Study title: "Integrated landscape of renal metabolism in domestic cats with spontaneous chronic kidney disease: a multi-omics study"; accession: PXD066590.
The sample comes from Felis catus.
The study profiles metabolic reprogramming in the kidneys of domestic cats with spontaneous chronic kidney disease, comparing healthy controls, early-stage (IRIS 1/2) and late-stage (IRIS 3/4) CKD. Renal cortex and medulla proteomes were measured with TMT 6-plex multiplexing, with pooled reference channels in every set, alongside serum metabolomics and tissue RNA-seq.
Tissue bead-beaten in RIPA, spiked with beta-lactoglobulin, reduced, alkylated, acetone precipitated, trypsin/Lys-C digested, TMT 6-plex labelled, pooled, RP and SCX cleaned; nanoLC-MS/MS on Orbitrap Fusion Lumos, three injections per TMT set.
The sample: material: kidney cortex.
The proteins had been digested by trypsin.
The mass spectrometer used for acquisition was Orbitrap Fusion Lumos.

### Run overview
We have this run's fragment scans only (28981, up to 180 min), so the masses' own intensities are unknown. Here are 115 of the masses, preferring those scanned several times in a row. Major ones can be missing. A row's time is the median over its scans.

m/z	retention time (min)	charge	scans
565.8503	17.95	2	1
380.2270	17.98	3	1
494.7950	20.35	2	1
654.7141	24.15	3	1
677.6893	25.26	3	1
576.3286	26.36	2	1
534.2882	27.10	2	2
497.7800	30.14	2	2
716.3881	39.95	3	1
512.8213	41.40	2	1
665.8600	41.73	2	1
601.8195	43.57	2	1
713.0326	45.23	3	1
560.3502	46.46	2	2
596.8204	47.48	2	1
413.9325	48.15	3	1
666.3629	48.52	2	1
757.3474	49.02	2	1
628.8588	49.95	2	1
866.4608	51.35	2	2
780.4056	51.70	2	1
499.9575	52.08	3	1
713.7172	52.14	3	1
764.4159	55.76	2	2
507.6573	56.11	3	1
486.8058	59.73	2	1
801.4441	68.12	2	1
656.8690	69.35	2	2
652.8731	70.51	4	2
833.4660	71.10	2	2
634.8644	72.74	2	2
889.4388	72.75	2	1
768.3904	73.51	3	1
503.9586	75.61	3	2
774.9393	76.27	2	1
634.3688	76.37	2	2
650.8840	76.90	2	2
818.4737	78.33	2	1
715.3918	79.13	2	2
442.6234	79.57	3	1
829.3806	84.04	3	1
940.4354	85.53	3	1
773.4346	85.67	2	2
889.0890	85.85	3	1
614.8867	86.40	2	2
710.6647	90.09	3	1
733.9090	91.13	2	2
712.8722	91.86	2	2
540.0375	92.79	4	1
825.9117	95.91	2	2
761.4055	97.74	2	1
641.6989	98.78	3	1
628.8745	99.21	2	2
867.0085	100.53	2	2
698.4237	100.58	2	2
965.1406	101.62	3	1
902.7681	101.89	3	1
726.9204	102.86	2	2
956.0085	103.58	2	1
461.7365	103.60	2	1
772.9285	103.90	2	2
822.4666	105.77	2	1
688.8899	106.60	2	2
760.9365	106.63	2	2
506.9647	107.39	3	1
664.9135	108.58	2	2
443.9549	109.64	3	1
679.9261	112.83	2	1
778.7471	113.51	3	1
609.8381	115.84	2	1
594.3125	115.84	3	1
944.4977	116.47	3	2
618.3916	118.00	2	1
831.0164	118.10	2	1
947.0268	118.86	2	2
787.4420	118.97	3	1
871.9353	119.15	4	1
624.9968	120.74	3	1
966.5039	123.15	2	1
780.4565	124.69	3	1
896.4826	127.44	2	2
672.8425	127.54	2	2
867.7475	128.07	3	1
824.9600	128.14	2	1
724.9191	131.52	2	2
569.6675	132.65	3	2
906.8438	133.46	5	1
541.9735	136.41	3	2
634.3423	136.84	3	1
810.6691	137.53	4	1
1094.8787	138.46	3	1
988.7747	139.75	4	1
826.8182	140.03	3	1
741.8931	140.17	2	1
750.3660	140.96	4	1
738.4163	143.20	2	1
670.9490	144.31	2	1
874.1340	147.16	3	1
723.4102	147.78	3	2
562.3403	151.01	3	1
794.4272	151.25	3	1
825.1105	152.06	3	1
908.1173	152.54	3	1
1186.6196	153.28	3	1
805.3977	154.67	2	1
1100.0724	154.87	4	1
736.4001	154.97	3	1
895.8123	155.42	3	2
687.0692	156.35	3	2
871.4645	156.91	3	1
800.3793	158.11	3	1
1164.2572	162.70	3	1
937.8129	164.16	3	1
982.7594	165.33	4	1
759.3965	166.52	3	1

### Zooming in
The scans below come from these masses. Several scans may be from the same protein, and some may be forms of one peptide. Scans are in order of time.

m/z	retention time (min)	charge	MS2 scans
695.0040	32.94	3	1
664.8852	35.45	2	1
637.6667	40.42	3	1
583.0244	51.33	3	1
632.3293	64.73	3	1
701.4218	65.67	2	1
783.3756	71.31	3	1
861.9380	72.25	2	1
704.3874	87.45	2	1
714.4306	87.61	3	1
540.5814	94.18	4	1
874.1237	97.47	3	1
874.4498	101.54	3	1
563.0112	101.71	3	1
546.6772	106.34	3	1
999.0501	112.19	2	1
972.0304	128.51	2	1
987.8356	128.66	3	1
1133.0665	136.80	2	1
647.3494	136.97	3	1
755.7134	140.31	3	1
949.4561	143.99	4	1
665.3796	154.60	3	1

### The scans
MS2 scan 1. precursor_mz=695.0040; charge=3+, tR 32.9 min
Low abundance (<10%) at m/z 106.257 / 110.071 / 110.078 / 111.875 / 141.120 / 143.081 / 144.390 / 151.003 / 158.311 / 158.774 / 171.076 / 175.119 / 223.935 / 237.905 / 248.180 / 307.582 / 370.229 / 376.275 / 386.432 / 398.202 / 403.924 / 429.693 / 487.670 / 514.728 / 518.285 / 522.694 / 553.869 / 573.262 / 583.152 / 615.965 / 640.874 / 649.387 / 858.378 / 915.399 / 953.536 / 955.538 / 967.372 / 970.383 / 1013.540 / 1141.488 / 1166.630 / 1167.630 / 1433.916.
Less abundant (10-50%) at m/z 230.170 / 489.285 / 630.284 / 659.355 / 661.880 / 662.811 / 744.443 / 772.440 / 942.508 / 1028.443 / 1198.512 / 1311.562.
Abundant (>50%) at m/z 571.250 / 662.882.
What it could be:
  (tmt)-TGTP(ox)GLP(ox)GP(ox)P(ox)GPMGP(ox)P(ox)GDR	fair
Source protein: Collagen type XII alpha 1 chain (COL12A1, A0ABI7XGY5), if the peptide is right
Peak labels: 143.081 = internal P(ox)G-CO, 171.076 = internal P(ox)G, 175.119 = y1, 230.170 = tag ion, 370.229 = b2-H2O, 429.693 = y8 2+, 489.285 = b3, 514.728 = y10 2+, 571.250 = y11 2+, 573.262 = y5, 630.284 = y6, 659.355 = b5, 744.443 = a6, 772.440 = b6, 858.378 = y8, 915.399 = y9, 942.508 = b8, 1028.443 = y10, 1141.488 = y11, 1198.512 = y12, 1311.562 = y13

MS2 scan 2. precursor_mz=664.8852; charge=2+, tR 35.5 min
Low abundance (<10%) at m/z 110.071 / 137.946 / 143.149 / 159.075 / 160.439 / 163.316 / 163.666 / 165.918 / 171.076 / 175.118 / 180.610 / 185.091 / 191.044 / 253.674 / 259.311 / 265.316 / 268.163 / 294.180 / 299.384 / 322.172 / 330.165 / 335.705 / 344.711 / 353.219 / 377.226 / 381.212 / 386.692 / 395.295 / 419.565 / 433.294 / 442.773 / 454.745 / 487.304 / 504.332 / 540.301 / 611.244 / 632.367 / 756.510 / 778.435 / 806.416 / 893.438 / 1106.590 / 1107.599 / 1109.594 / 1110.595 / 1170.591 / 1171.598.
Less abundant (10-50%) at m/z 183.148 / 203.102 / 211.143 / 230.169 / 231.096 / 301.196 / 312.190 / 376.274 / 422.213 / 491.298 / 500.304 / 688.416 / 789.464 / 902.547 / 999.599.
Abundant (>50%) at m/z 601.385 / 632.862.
What it could be:
  TEVPLTSPQK(tmt)	firm
Source protein: MD-2-related lipid-recognition domain-containing protein (GM2A, A0ABI7ZVF6)
Peak labels: 183.148 = internal PL-CO, 185.091 = internal SP, 203.102 = a2, 211.143 = internal PL, 230.169 = tag ion, 231.096 = b2, 294.180 = internal PLT-H2O, 312.190 = internal PLT, 330.165 = b3, 376.274 = y1, 442.773 = y6-H2O 2+, 487.304 = y2-NH3, 491.298 = y7-H2O 2+, 500.304 = y7 2+, 504.332 = y2, 540.301 = b5, 601.385 = y3, 688.416 = y4, 789.464 = y5, 902.547 = y6, 999.599 = y7

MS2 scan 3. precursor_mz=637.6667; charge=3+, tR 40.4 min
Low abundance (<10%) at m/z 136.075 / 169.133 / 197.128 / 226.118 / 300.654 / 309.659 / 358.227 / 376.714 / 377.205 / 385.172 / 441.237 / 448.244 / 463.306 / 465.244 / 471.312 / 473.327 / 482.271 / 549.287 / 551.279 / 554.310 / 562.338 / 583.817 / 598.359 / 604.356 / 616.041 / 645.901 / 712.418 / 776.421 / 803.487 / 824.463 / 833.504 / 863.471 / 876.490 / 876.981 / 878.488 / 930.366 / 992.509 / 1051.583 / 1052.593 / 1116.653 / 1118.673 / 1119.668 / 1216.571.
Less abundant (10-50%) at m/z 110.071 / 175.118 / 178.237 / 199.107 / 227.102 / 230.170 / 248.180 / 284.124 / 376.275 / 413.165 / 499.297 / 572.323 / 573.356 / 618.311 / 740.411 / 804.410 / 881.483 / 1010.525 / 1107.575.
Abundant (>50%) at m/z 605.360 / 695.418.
What it could be:
  (tmt)-M(ox)ATSPAPEGEPVPQVR	firm
Source protein: Apoptosis inducing factor mitochondria associated 1 (AIFM1, A0ABI7W2A8)
Peak labels: 175.118 = y1, 230.170 = tag ion, 284.124 = internal PEG, 377.205 = b1, 413.165 = internal PEGE, 448.244 = b2, 482.271 = y4-NH3, 499.297 = y4, 549.287 = b3, 572.323 = b4-CH4SO, 598.359 = y5, 618.311 = b4-H2O, 695.418 = y6, 740.411 = b6-CH4SO, 776.421 = a6, 804.410 = b6, 824.463 = y7, 863.471 = y8-H2O, 881.483 = y8, 992.509 = y9-H2O, 1010.525 = y9, 1107.575 = y10, 1216.571 = b10

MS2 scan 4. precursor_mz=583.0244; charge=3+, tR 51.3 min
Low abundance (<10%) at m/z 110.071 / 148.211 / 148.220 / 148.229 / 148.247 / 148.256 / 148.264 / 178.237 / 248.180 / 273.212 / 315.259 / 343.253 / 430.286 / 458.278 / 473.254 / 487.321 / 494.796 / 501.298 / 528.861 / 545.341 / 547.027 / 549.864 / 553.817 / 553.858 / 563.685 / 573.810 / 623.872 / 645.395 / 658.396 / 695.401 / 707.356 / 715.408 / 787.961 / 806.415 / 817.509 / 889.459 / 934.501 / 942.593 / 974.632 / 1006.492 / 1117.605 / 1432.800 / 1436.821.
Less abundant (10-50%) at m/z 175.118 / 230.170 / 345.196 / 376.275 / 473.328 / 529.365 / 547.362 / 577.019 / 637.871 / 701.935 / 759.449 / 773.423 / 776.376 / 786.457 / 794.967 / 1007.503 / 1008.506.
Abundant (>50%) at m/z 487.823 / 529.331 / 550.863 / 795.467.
What it could be: unidentified

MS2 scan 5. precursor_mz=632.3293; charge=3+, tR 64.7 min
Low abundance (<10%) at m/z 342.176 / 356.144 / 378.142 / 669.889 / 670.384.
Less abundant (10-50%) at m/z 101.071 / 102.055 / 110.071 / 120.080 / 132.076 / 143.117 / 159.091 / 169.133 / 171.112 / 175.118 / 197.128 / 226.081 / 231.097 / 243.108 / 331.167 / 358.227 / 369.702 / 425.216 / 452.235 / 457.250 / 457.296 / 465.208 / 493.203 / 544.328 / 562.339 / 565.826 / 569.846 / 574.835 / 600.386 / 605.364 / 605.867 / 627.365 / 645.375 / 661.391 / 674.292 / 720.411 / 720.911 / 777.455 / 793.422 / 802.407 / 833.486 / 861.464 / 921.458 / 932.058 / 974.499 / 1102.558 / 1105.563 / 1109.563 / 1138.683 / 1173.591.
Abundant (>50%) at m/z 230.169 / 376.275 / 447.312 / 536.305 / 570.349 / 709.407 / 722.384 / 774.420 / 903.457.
What it could be:
  (tmt)-QVSTEEAQAWC(cam)K(tmt)	firm
Source protein: small monomeric GTPase (RAB9A, A0ABI7VY79)
Peak labels: 101.071 = imm. Q, 102.055 = imm. E, 159.091 = imm. W, 230.169 = tag ion, 358.227 = b1, 376.275 = y1, 457.296 = b2, 536.305 = y2, 544.328 = b3, 627.365 = b4-H2O, 645.375 = b4, 722.384 = y3, 774.420 = b5, 793.422 = y4, 903.457 = b6, 974.499 = b7, 1102.558 = b8, 1173.591 = b9

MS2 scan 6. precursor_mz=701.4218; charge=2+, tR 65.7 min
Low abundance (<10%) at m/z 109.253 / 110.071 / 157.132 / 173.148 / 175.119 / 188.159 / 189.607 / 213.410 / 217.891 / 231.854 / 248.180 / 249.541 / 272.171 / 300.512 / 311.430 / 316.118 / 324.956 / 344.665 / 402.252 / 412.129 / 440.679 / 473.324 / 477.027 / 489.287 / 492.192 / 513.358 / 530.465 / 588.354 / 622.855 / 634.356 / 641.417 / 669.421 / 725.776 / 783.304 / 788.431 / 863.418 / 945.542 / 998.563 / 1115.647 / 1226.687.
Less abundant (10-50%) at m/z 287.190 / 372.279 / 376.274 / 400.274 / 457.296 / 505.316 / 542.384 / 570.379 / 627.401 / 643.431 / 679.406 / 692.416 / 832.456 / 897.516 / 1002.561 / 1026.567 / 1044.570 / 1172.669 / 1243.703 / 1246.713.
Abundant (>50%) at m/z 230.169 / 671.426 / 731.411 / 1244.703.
What it could be:
  (tmt)-GLGLTPEEK(tmt)	firm
Source protein: Apoptosis inducing factor mitochondria associated 1 (AIFM1, A0ABI7W2A8)
Peak labels: 230.169 = tag ion, 287.190 = b1, 372.279 = a2, 376.274 = y1, 400.274 = b2, 457.296 = b3, 505.316 = y2, 542.384 = a4, 570.379 = b4, 634.356 = y3, 643.431 = a5, 671.426 = b5, 692.416 = parent-H2O 2+, 731.411 = y4, 832.456 = y5, 897.516 = b7, 945.542 = y6, 998.563 = a8, 1002.561 = y7, 1026.567 = b8, 1115.647 = y8

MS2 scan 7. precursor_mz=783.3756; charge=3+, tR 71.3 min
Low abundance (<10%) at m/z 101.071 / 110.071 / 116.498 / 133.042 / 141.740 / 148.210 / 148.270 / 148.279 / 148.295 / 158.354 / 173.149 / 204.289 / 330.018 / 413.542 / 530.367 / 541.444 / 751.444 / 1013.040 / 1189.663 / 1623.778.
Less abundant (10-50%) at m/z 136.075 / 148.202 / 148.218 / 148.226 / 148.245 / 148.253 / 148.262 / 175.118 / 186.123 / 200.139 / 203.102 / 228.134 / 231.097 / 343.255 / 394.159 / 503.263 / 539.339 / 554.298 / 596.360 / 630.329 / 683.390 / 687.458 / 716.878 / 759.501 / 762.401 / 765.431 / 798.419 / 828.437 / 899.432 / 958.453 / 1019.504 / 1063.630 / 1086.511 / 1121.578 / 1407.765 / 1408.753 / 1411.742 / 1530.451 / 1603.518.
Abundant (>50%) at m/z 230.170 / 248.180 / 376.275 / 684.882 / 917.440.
What it could be: no peptide assigned

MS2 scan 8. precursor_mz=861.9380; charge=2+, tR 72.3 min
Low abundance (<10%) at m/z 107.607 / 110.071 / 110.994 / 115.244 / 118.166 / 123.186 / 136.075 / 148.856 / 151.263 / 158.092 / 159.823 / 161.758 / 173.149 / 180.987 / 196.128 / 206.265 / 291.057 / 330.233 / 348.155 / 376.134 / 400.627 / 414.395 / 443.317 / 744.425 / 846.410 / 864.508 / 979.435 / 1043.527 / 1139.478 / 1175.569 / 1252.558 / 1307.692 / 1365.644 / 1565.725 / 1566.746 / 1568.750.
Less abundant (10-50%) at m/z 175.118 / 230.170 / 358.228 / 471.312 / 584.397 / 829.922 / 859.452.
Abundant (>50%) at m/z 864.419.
What it could be:
  (tmt)-QLIC(cam)DPSYVQDR	firm
Source protein: Rab GDP dissociation inhibitor (GDI2, A0ABI7Y7N5)
Peak labels: 136.075 = imm. Y, 158.092 = y1-NH3, 175.118 = y1, 230.170 = tag ion, 330.233 = a1, 348.155 = internal PSY, 358.228 = b1, 443.317 = a2, 471.312 = b2, 584.397 = b3, 744.425 = b4, 846.410 = y7-H2O, 859.452 = b5, 864.419 = y7, 1043.527 = b7, 1139.478 = y9, 1252.558 = y10, 1365.644 = y11

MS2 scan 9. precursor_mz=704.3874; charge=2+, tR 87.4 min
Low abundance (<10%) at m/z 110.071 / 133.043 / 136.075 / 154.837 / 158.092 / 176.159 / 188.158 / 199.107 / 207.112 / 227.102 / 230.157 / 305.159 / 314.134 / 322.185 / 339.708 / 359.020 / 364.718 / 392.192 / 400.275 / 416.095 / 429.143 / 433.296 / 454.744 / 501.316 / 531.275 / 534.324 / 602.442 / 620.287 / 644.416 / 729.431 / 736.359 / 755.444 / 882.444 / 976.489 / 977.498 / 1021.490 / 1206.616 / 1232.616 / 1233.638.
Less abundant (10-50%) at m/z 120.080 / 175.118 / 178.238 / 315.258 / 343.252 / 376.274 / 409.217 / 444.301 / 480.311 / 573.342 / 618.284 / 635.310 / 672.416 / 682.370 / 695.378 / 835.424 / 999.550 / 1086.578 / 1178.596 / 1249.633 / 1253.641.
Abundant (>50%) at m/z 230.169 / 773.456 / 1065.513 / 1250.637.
What it could be:
  (tmt)-ITEVTPESFR	firm
Source protein: Collagen type XII alpha 1 chain (COL12A1, A0ABI7XGY5)
Peak labels: 120.080 = imm. F, 158.092 = y1-NH3, 175.118 = y1, 199.107 = internal TP, 227.102 = internal PE, 230.169 = tag ion, 305.159 = y2-NH3, 314.134 = internal PES, 315.258 = a1, 322.185 = y2, 343.252 = b1, 392.192 = y3-NH3, 409.217 = y3, 444.301 = b2, 573.342 = b3, 618.284 = y5-NH3, 635.310 = y5, 695.378 = parent-H2O 2+, 736.359 = y6, 755.444 = b5-H2O, 773.456 = b5, 835.424 = y7, 999.550 = b7, 1065.513 = y9, 1086.578 = b8, 1233.638 = b9

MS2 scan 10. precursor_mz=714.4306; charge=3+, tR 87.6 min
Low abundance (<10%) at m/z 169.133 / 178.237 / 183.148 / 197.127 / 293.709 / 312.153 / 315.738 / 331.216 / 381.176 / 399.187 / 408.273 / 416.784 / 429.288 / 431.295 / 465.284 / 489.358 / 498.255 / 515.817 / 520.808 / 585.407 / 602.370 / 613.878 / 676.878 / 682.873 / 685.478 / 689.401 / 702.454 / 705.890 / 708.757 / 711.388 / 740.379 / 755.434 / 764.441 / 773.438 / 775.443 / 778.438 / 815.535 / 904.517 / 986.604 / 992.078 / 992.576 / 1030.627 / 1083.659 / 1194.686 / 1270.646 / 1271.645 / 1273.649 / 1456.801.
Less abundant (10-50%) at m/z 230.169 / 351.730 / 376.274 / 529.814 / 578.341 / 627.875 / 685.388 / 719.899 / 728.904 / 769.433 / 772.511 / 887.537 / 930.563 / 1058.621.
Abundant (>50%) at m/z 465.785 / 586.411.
What it could be:
  (tmt)-K(tmt)DLDQPVDSVPLK(tmt)	firm
Source protein: Cadherin domain-containing protein (CDH16, A0ABI7W4K3)
Peak labels: 169.133 = internal PV-CO, 197.127 = internal PV, 230.169 = tag ion, 293.709 = y3 2+, 312.153 = internal PVD, 351.730 = b2 2+, 376.274 = y1, 399.187 = internal PVDS, 408.273 = b3 2+, 465.785 = b4 2+, 489.358 = y2, 498.255 = internal PVDSV, 520.808 = b5-H2O 2+, 529.814 = b5 2+, 578.341 = b6 2+, 586.411 = y3, 627.875 = b7 2+, 676.878 = b8-NH3 2+, 685.388 = b8 2+, 685.478 = y4, 702.454 = b2, 708.757 = parent-NH3 3+, 719.899 = b9-H2O 2+, 728.904 = b9 2+, 769.433 = b10-H2O 2+, 772.511 = y5, 778.438 = b10 2+, 815.535 = b3, 887.537 = y6, 930.563 = b4, 986.604 = y7, 1030.627 = a5, 1058.621 = b5, 1083.659 = y8, 1194.686 = y9-NH3, 1456.801 = b9

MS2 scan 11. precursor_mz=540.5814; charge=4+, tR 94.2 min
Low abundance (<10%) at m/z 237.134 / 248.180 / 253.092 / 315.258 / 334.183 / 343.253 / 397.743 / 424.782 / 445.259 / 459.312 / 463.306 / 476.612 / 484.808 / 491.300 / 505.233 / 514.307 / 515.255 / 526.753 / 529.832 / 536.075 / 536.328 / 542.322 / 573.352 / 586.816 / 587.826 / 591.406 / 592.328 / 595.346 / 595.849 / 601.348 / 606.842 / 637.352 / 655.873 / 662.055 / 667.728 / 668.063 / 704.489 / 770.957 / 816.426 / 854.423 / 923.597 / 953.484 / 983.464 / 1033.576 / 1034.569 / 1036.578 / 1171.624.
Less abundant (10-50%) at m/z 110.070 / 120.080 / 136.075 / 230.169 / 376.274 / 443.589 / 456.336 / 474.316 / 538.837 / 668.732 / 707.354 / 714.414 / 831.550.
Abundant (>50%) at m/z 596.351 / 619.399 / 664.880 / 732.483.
What it could be:
  (tmt)-IIYIVHDEVK(tmt)DK(tmt)	firm
Source protein: Proteasome subunit alpha type (PSMA3, A0A337SD26)
Peak labels: 110.070 = imm. H, 136.075 = imm. Y, 230.169 = tag ion, 237.134 = internal VH, 253.092 = internal HD, 315.258 = a1, 343.253 = b1, 376.274 = y1, 424.782 = y3 2+, 443.589 = y7 3+, 456.336 = b2, 474.316 = y4 2+, 476.612 = y8 3+, 484.808 = b6 2+, 491.300 = y2, 514.307 = y9 3+, 529.832 = y5-H2O 2+, 536.075 = parent-H2O 4+, 536.328 = parent-NH3 4+, 538.837 = y5 2+, 542.322 = b7 2+, 591.406 = a3, 595.346 = b11 3+, 596.351 = y6 2+, 606.842 = b8 2+, 619.399 = b3, 655.873 = y7-H2O 2+, 664.880 = y7 2+, 704.489 = a4, 714.414 = y8 2+, 732.483 = b4, 770.957 = y9 2+, 831.550 = b5

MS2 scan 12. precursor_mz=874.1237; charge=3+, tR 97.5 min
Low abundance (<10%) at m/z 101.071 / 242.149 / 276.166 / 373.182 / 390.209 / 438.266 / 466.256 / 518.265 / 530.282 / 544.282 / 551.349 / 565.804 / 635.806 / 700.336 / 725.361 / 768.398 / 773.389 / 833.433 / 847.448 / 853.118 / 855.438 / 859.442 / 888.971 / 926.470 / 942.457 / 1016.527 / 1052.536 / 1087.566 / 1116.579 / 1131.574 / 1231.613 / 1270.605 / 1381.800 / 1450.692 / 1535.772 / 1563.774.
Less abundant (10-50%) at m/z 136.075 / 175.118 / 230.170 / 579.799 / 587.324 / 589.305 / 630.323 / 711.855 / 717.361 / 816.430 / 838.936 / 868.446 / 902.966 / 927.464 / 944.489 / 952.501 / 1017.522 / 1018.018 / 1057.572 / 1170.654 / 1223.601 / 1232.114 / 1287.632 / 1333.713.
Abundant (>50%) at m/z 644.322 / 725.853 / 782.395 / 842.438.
What it could be:
  (tmt)-ELDRESQAEYLLQVQAQNTR	firm
Source protein: Cadherin domain-containing protein (CDH16, A0ABI7W4K3)
Peak labels: 101.071 = imm. Q, 136.075 = imm. Y, 175.118 = y1, 230.170 = tag ion, 242.149 = internal LQ, 276.166 = y2, 373.182 = y3-NH3, 390.209 = y3, 518.265 = y4, 544.282 = b7 2+, 579.799 = b8 2+, 587.324 = b3, 589.305 = y5, 635.806 = b9-NH3 2+, 644.322 = b9 2+, 700.336 = y6-NH3, 717.361 = y6, 725.853 = b10 2+, 773.389 = b11-H2O 2+, 782.395 = b11 2+, 816.430 = y7, 838.936 = b12 2+, 855.438 = b5-NH3, 868.446 = parent-NH3 3+, 902.966 = b13 2+, 926.470 = y8-H2O, 927.464 = y8-NH3, 944.489 = y8, 952.501 = b14 2+, 1016.527 = b15 2+, 1017.522 = y17 2+, 1018.018 = y17 2+ M+1, 1057.572 = y9, 1087.566 = b7, 1131.574 = y19 2+, 1170.654 = y10, 1270.605 = b9-NH3, 1287.632 = b9, 1333.713 = y11, 1450.692 = b10, 1563.774 = b11

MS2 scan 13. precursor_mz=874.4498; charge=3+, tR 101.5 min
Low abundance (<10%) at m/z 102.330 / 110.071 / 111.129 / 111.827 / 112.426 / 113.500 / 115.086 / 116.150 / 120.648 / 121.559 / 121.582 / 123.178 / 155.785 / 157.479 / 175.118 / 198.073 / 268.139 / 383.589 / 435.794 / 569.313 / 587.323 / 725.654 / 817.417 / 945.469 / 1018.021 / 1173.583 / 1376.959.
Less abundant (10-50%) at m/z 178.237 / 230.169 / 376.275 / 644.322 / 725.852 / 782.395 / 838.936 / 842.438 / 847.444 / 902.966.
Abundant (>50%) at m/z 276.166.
Against scan 12, the neutral mass is about 0.98 Da heavier. Recurring here: that scan's b3, b9 2+, b10 2+, b11 2+, b12 2+, b13 2+, y1 and y2. Shifted by that mass, divided by the ion's charge: scan 12's y7 to 817.417, y8 to 945.469, y17 2+ to 1018.021.
What it could be:
  (tmt)-ELDRESQAEYLLQVQAQN(deam)TR	good
Source protein: Cadherin domain-containing protein (CDH16, A0ABI7W4K3)
Peak labels: 175.118 = y1, 230.169 = tag ion, 276.166 = y2, 569.313 = b3-H2O, 587.323 = b3, 644.322 = b9 2+, 725.852 = b10 2+, 782.395 = b11 2+, 817.417 = y7, 838.936 = b12 2+, 902.966 = b13 2+, 945.469 = y8, 1018.021 = y17 2+, 1173.583 = b18 2+

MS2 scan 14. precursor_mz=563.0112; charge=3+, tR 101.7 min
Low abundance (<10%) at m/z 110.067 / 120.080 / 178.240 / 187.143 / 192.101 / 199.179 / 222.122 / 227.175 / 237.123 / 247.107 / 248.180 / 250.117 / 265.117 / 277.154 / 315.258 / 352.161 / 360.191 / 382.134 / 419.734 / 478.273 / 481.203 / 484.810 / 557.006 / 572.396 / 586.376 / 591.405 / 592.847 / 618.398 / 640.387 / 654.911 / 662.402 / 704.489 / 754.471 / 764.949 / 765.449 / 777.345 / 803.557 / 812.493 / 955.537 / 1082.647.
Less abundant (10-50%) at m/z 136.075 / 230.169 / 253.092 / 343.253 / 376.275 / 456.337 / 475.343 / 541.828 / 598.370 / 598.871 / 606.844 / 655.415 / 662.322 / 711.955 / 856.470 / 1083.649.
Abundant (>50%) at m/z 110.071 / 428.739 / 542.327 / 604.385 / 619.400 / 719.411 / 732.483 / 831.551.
Against scan 11, the neutral mass is about 472.28 Da lighter. Shared peaks include scan 11's b2, b3, b4, b5, b6 2+, b7 2+, b8 2+ and y1. Shifted by that mass, divided by the ion's charge: scan 11's y7 2+ to 428.739 (y5 2+ here), y8 2+ to 478.273 (y6 2+ here).
What it could be:
  (tmt)-IIYIVHDEVK(tmt)	firm
Source protein: Proteasome subunit alpha type (PSMA3, A0A337SD26)
Peak labels: 110.071 = imm. H, 136.075 = imm. Y, 230.169 = tag ion, 253.092 = internal HD, 277.154 = internal IY, 315.258 = a1, 343.253 = b1, 352.161 = internal VHD, 376.275 = y1, 382.134 = internal HDE, 419.734 = y5-H2O 2+, 428.739 = y5 2+, 456.337 = b2, 475.343 = y2, 478.273 = y6 2+, 481.203 = internal VHDE, 484.810 = b6 2+, 542.327 = b7 2+, 557.006 = parent-H2O 3+, 586.376 = y3-H2O, 591.405 = a3, 604.385 = y3, 606.844 = b8 2+, 619.400 = b3, 704.489 = a4, 719.411 = y4, 732.483 = b4, 803.557 = a5, 831.551 = b5, 856.470 = y5, 955.537 = y6

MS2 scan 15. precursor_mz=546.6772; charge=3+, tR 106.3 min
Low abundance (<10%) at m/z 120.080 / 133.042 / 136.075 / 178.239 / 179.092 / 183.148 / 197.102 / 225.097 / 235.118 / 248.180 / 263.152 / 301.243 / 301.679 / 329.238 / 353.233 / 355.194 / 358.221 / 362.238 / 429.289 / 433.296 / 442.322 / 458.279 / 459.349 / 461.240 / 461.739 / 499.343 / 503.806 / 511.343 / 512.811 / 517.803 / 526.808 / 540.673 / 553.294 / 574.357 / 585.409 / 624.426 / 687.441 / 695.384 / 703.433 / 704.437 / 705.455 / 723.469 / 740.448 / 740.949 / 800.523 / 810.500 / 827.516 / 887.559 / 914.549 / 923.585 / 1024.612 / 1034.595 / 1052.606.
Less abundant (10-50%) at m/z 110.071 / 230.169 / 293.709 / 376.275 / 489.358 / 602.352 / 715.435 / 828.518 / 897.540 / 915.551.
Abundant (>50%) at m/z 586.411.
What it could be:
  (tmt)-VIC(cam)ILSHPIK(tmt)	firm
Source protein: Rab GDP dissociation inhibitor (GDI2, A0ABI7Y7N5)
Peak labels: 110.071 = imm. H, 133.042 = imm. C(cam), 197.102 = internal SH-CO, 225.097 = internal SH, 230.169 = tag ion, 235.118 = internal HP, 293.709 = y3 2+, 301.243 = a1, 329.238 = b1, 362.238 = y4 2+, 376.275 = y1, 442.322 = b2, 489.358 = y2, 517.803 = b7-H2O 2+, 526.808 = b7 2+, 540.673 = parent-H2O 3+, 574.357 = a3, 586.411 = y3, 602.352 = b3, 687.441 = a4, 705.455 = y4-H2O, 715.435 = b4, 723.469 = y4, 800.523 = a5, 810.500 = y5, 828.518 = b5, 887.559 = a6, 897.540 = b6-H2O, 915.551 = b6, 923.585 = y6, 1024.612 = a7, 1034.595 = b7-H2O, 1052.606 = b7

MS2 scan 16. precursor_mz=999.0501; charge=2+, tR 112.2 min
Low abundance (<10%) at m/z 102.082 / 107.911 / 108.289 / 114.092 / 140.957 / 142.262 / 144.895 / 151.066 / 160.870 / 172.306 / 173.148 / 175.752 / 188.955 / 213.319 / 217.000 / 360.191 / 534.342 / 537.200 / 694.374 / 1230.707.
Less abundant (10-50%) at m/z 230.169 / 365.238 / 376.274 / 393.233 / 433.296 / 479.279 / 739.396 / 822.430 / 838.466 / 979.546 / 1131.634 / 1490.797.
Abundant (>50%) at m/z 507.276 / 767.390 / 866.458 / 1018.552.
What it could be:
  (tmt)-YNPYVLPVQC(cam)TGK(tmt)	firm
Source protein: Sodium/potassium-transporting ATPase subunit beta (ATP1B1, A0ABI7W9M3)
Peak labels: 230.169 = tag ion, 360.191 = internal PYV, 365.238 = a1, 376.274 = y1, 393.233 = b1, 433.296 = y2, 479.279 = a2, 507.276 = b2, 534.342 = y3, 694.374 = y4, 739.396 = a4, 767.390 = b4, 822.430 = y5, 838.466 = a5, 866.458 = b5, 979.546 = b6, 1018.552 = y7, 1131.634 = y8, 1230.707 = y9

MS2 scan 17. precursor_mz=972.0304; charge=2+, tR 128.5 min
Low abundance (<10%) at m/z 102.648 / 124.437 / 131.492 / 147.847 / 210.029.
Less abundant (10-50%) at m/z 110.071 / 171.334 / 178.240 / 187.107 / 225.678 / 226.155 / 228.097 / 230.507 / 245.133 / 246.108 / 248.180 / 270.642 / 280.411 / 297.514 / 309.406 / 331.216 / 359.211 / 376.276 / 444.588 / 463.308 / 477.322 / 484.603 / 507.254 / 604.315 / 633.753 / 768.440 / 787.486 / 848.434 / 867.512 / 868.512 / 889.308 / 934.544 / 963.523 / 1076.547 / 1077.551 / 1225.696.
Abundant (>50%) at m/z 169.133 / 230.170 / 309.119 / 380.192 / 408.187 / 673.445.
What it could be:
  (tmt)-ETSGLMLDVGAYTK(tmt)	firm
Source protein: Phospholysine phosphohistidine inorganic pyrophosphate phosphatase (LHPP, A0ABI7WQA4)
Peak labels: 230.170 = tag ion, 331.216 = a1, 359.211 = b1, 376.276 = y1, 477.322 = y2, 604.315 = b4, 768.440 = y5, 848.434 = b6, 867.512 = y6, 963.523 = parent-NH3 2+, 1076.547 = b8

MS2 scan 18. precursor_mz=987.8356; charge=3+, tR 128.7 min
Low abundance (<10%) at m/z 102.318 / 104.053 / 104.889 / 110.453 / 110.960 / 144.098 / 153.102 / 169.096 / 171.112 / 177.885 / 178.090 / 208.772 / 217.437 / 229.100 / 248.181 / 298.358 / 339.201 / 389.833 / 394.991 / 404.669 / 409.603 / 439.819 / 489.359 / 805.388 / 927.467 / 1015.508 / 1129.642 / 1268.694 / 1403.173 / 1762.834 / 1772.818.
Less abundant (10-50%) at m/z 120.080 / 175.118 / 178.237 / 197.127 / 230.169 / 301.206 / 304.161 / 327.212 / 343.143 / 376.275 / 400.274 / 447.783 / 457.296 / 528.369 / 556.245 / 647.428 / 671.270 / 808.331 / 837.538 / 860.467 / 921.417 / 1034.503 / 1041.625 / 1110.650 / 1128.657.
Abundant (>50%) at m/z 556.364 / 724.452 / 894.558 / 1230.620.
What it could be:
  (tmt)-AVGVPALGFSPMNC(cam)TPVLLHDHDER	firm
Source protein: N-acyl-aliphatic-L-amino acid amidohydrolase (GFUS, A0ABI8A0W7)
Peak labels: 104.053 = imm. M, 120.080 = imm. F, 169.096 = internal PA, 171.112 = internal LG, 175.118 = y1, 197.127 = internal VP, 229.100 = internal PM, 230.169 = tag ion, 301.206 = b1, 304.161 = y2, 339.201 = internal PALG, 343.143 = internal PMN, 400.274 = b2, 404.669 = y6 2+, 457.296 = b3, 528.369 = a4, 556.245 = y4, 556.364 = b4, 671.270 = y5, 724.452 = b6, 808.331 = y6, 837.538 = b7, 894.558 = b8, 921.417 = y7, 1034.503 = y8, 1041.625 = b9, 1110.650 = b10-H2O, 1128.657 = b10, 1230.620 = y10

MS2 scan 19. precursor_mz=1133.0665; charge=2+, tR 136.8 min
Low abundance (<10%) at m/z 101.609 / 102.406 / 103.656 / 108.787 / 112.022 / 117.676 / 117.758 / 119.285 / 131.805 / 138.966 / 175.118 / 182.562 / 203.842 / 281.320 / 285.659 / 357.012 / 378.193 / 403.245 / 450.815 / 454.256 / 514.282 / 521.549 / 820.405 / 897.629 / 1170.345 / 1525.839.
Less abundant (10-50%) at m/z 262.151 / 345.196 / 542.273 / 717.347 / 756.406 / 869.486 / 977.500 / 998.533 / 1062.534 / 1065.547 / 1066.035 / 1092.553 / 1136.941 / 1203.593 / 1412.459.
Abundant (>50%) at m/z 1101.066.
What it could be:
  (tmt)-DM(ox)NLTLEPEIFPAATDSR	good
Source protein: N-acyl-aliphatic-L-amino acid amidohydrolase (GFUS, A0ABI8A0W7)
Peak labels: 175.118 = y1, 262.151 = y2, 345.196 = b1, 542.273 = b3-CH4SO, 717.347 = y7, 756.406 = b5-CH4SO, 820.405 = b5, 869.486 = b6-CH4SO, 977.500 = y9, 998.533 = b7-CH4SO, 1062.534 = b7, 1101.066 = parent-CH4SO 2+, 1203.593 = y11

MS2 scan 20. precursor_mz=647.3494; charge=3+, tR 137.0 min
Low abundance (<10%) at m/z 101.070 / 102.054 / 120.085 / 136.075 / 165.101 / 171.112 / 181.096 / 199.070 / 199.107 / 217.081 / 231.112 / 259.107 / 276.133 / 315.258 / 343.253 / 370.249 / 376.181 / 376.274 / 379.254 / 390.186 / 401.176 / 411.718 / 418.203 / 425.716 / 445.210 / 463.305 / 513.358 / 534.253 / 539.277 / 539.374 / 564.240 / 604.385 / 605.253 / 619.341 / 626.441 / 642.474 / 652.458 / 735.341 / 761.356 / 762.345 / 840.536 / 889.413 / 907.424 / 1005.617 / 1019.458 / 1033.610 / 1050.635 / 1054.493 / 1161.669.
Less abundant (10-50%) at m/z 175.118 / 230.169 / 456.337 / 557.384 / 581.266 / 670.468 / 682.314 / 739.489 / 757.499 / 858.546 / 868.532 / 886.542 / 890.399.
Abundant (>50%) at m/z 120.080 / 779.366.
What it could be:
  (tmt)-LLTISEFQPTYQDR	firm
Source protein: Sodium/potassium-transporting ATPase subunit beta (ATP1B1, A0ABI7W9M3)
Peak labels: 101.070 = imm. Q, 102.054 = imm. E, 120.080 = imm. F, 136.075 = imm. Y, 171.112 = internal PT-CO, 175.118 = y1, 181.096 = internal PT-H2O, 199.070 = internal SE-H2O, 199.107 = internal PT, 217.081 = internal SE, 230.169 = tag ion, 276.133 = internal FQ, 315.258 = a1, 343.253 = b1, 390.186 = y6 2+, 401.176 = y3-NH3, 418.203 = y3, 445.210 = y7-H2O 2+, 456.337 = b2, 539.374 = b3-H2O, 557.384 = b3, 564.240 = y4-NH3, 581.266 = y4, 605.253 = internal PTYQD, 642.474 = a4, 652.458 = b4-H2O, 670.468 = b4, 682.314 = y5, 739.489 = b5-H2O, 757.499 = b5, 761.356 = y6-H2O, 762.345 = y6-NH3, 779.366 = y6, 858.546 = a6, 868.532 = b6-H2O, 886.542 = b6, 889.413 = y7-H2O, 890.399 = y7-NH3, 907.424 = y7, 1005.617 = a7, 1033.610 = b7, 1054.493 = y8, 1161.669 = b8

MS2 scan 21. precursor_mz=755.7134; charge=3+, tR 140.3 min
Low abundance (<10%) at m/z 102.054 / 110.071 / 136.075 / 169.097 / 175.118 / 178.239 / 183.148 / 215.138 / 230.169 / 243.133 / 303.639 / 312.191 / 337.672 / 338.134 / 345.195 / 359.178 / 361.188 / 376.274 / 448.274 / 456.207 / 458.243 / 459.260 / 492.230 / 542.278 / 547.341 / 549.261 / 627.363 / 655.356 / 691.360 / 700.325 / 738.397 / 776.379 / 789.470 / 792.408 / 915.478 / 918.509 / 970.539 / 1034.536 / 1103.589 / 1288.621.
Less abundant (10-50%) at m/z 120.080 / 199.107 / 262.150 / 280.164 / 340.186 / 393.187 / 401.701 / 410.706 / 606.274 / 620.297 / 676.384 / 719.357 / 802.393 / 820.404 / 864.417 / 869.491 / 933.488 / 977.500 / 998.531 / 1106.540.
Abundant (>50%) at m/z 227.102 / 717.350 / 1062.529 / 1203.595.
The same neutral mass as scan 19, in a different charge state, but 4 min later. The peaks in common include that scan's b1, b5, b7, y1, y2, y7, y9 and y11.
What it could be:
  (tmt)-DM(ox)NLTLEPEIFPAATDSR	firm
Source protein: N-acyl-aliphatic-L-amino acid amidohydrolase (GFUS, A0ABI8A0W7)
Peak labels: 102.054 = imm. E, 120.080 = imm. F, 169.097 = internal PA, 175.118 = y1, 199.107 = internal EP-CO, 215.138 = internal LT, 227.102 = internal EP, 230.169 = tag ion, 243.133 = internal LE, 262.150 = y2, 340.186 = internal LEP, 345.195 = b1, 359.178 = y7 2+, 456.207 = internal PAATD, 492.230 = b2, 542.278 = b3-CH4SO, 549.261 = y5, 606.274 = b3, 620.297 = y6, 655.356 = b4-CH4SO, 691.360 = a4, 700.325 = y7-NH3, 717.350 = y7, 719.357 = b4, 792.408 = a5, 802.393 = b5-H2O, 820.404 = b5, 864.417 = y8, 869.491 = b6-CH4SO, 915.478 = b6-H2O, 933.488 = b6, 977.500 = y9, 998.531 = b7-CH4SO, 1034.536 = a7, 1062.529 = b7, 1106.540 = y10, 1203.595 = y11, 1288.621 = b9

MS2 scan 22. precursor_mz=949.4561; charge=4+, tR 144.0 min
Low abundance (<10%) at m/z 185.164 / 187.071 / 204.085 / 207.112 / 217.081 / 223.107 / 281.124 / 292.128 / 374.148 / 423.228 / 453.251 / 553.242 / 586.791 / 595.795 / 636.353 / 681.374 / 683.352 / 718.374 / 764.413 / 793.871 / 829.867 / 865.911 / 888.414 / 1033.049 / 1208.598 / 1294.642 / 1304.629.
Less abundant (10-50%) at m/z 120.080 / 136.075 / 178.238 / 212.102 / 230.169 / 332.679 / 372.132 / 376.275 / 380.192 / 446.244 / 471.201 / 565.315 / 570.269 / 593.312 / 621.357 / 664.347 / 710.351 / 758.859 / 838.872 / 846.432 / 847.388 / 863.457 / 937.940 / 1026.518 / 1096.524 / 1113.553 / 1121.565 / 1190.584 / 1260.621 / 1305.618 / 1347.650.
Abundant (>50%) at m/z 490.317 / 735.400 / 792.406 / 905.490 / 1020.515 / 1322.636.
What it could be:
  (tmt)-SEFAQIDTSNPNC(cam)VVIADAGESFSYQNMNK(tmt)	firm
Source protein: Phospholysine phosphohistidine inorganic pyrophosphate phosphatase (LHPP, A0ABI7WQA4)
Peak labels: 120.080 = imm. F, 136.075 = imm. Y, 187.071 = internal AD, 212.102 = internal NP, 217.081 = internal DT, 230.169 = tag ion, 292.128 = internal YQ, 372.132 = internal PNC(cam), 374.148 = internal NC(cam)V, 376.275 = y1, 446.244 = b2, 471.201 = internal PNC(cam)V, 490.317 = y2, 565.315 = a3, 570.269 = internal PNC(cam)VV, 593.312 = b3, 621.357 = y3, 636.353 = a4, 664.347 = b4, 683.352 = internal PNC(cam)VVI, 718.374 = y4-NH3, 735.400 = y4, 764.413 = a5, 792.406 = b5, 793.871 = y12-H2O 2+, 846.432 = y5-NH3, 863.457 = y5, 905.490 = b6, 1020.515 = b7, 1026.518 = y6, 1096.524 = y7-NH3, 1113.553 = y7, 1121.565 = b8, 1190.584 = b9-H2O, 1208.598 = b9, 1260.621 = y8, 1294.642 = a10, 1304.629 = b10-H2O, 1305.618 = b10-NH3, 1322.636 = b10, 1347.650 = y9

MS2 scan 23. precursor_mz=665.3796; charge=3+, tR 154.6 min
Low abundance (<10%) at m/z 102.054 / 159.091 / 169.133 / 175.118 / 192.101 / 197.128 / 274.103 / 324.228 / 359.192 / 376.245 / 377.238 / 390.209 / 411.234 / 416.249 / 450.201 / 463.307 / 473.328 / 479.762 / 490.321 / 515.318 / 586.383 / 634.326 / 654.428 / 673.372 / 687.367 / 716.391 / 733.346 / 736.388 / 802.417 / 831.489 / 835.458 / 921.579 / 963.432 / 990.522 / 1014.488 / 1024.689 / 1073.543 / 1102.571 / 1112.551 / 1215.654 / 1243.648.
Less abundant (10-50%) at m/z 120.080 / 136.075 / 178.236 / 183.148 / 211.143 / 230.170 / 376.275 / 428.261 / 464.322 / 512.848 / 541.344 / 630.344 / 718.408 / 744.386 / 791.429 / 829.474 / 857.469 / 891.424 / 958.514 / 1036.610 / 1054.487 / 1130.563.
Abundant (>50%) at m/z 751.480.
What it could be:
  (tmt)-WVDGGLTN(deam)GLPILPVGR	firm
Source protein: PNPLA domain-containing protein (PNPLA4, A0ABI7VWQ3)
Peak labels: 159.091 = imm. W, 169.133 = internal PV-CO, 175.118 = y1, 183.148 = internal LP-CO, 197.128 = internal PV, 211.143 = internal LP, 230.170 = tag ion, 274.103 = internal TN(deam)G, 324.228 = internal LPI, 376.245 = y7 2+, 411.234 = y4-NH3, 416.249 = b1, 428.261 = y4, 515.318 = b2, 541.344 = y5, 630.344 = b3, 654.428 = y6, 687.367 = b4, 716.391 = a5, 744.386 = b5, 751.480 = y7, 829.474 = a6, 857.469 = b6, 921.579 = y9, 958.514 = b7, 1036.610 = y10, 1073.543 = b8, 1102.571 = a9, 1112.551 = b9-H2O, 1130.563 = b9, 1215.654 = a10, 1243.648 = b10

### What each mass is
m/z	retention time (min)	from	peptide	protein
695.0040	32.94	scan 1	(tmt)-TGTP(ox)GLP(ox)GP(ox)P(ox)GPMGP(ox)P(ox)GDR (uncertain)	COL12A1, if the peptide is right
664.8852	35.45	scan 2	TEVPLTSPQK(tmt)	GM2A
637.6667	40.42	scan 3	(tmt)-M(ox)ATSPAPEGEPVPQVR	AIFM1
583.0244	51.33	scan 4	unassigned	-
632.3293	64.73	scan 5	(tmt)-QVSTEEAQAWC(cam)K(tmt)	RAB9A
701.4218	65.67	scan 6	(tmt)-GLGLTPEEK(tmt)	AIFM1
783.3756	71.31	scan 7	unassigned	-
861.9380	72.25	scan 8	(tmt)-QLIC(cam)DPSYVQDR	GDI2
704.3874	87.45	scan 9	(tmt)-ITEVTPESFR	COL12A1
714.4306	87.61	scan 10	(tmt)-K(tmt)DLDQPVDSVPLK(tmt)	CDH16
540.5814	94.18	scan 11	(tmt)-IIYIVHDEVK(tmt)DK(tmt)	PSMA3
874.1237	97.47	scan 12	(tmt)-ELDRESQAEYLLQVQAQNTR	CDH16
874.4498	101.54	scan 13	(tmt)-ELDRESQAEYLLQVQAQN(deam)TR	CDH16
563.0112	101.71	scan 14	(tmt)-IIYIVHDEVK(tmt)	PSMA3
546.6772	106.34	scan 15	(tmt)-VIC(cam)ILSHPIK(tmt)	GDI2
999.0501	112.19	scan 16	(tmt)-YNPYVLPVQC(cam)TGK(tmt)	ATP1B1
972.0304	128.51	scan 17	(tmt)-ETSGLMLDVGAYTK(tmt)	LHPP
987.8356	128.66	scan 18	(tmt)-AVGVPALGFSPMNC(cam)TPVLLHDHDER	GFUS
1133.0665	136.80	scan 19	(tmt)-DM(ox)NLTLEPEIFPAATDSR	GFUS
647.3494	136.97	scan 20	(tmt)-LLTISEFQPTYQDR	ATP1B1
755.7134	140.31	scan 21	(tmt)-DM(ox)NLTLEPEIFPAATDSR	GFUS
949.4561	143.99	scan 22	(tmt)-SEFAQIDTSNPNC(cam)VVIADAGESFSYQNMNK(tmt)	LHPP
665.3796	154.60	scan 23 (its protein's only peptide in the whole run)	(tmt)-WVDGGLTN(deam)GLPILPVGR	PNPLA4 (rests on one peptide)

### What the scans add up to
- Scans 3 and 6: 2 peptides of Apoptosis inducing factor mitochondria associated 1 (AIFM1, A0ABI7W2A8). These scans cover residues 118-126 and 129-144 of its 630 residues.
- Scans 8 and 15: 2 peptides of Rab GDP dissociation inhibitor (GDI2, A0ABI7Y7N5). These scans cover residues 279-290 and 300-309 of its 445 residues.
- Scans 10, 12 and 13: 2 peptides of Cadherin domain-containing protein (CDH16, A0ABI7W4K3). These scans cover residues 293-312 and 814-826 of its 829 residues.
- Scans 11 and 14: 2 peptides of Proteasome subunit alpha type (PSMA3, A0A337SD26). These scans cover residues 197-208 of its 258 residues.
- Scans 16 and 20: 2 peptides of Sodium/potassium-transporting ATPase subunit beta (ATP1B1, A0ABI7W9M3). These scans cover residues 58-71 and 204-216 of its 303 residues.
- Scans 17 and 22: 2 peptides of Phospholysine phosphohistidine inorganic pyrophosphate phosphatase (LHPP, A0ABI7WQA4). These scans cover residues 108-137 and 161-174 of its 342 residues.
- Scans 18, 19 and 21: 2 peptides of N-acyl-aliphatic-L-amino acid amidohydrolase (GFUS, A0ABI8A0W7). These scans cover residues 383-400 and 404-428 of its 458 residues.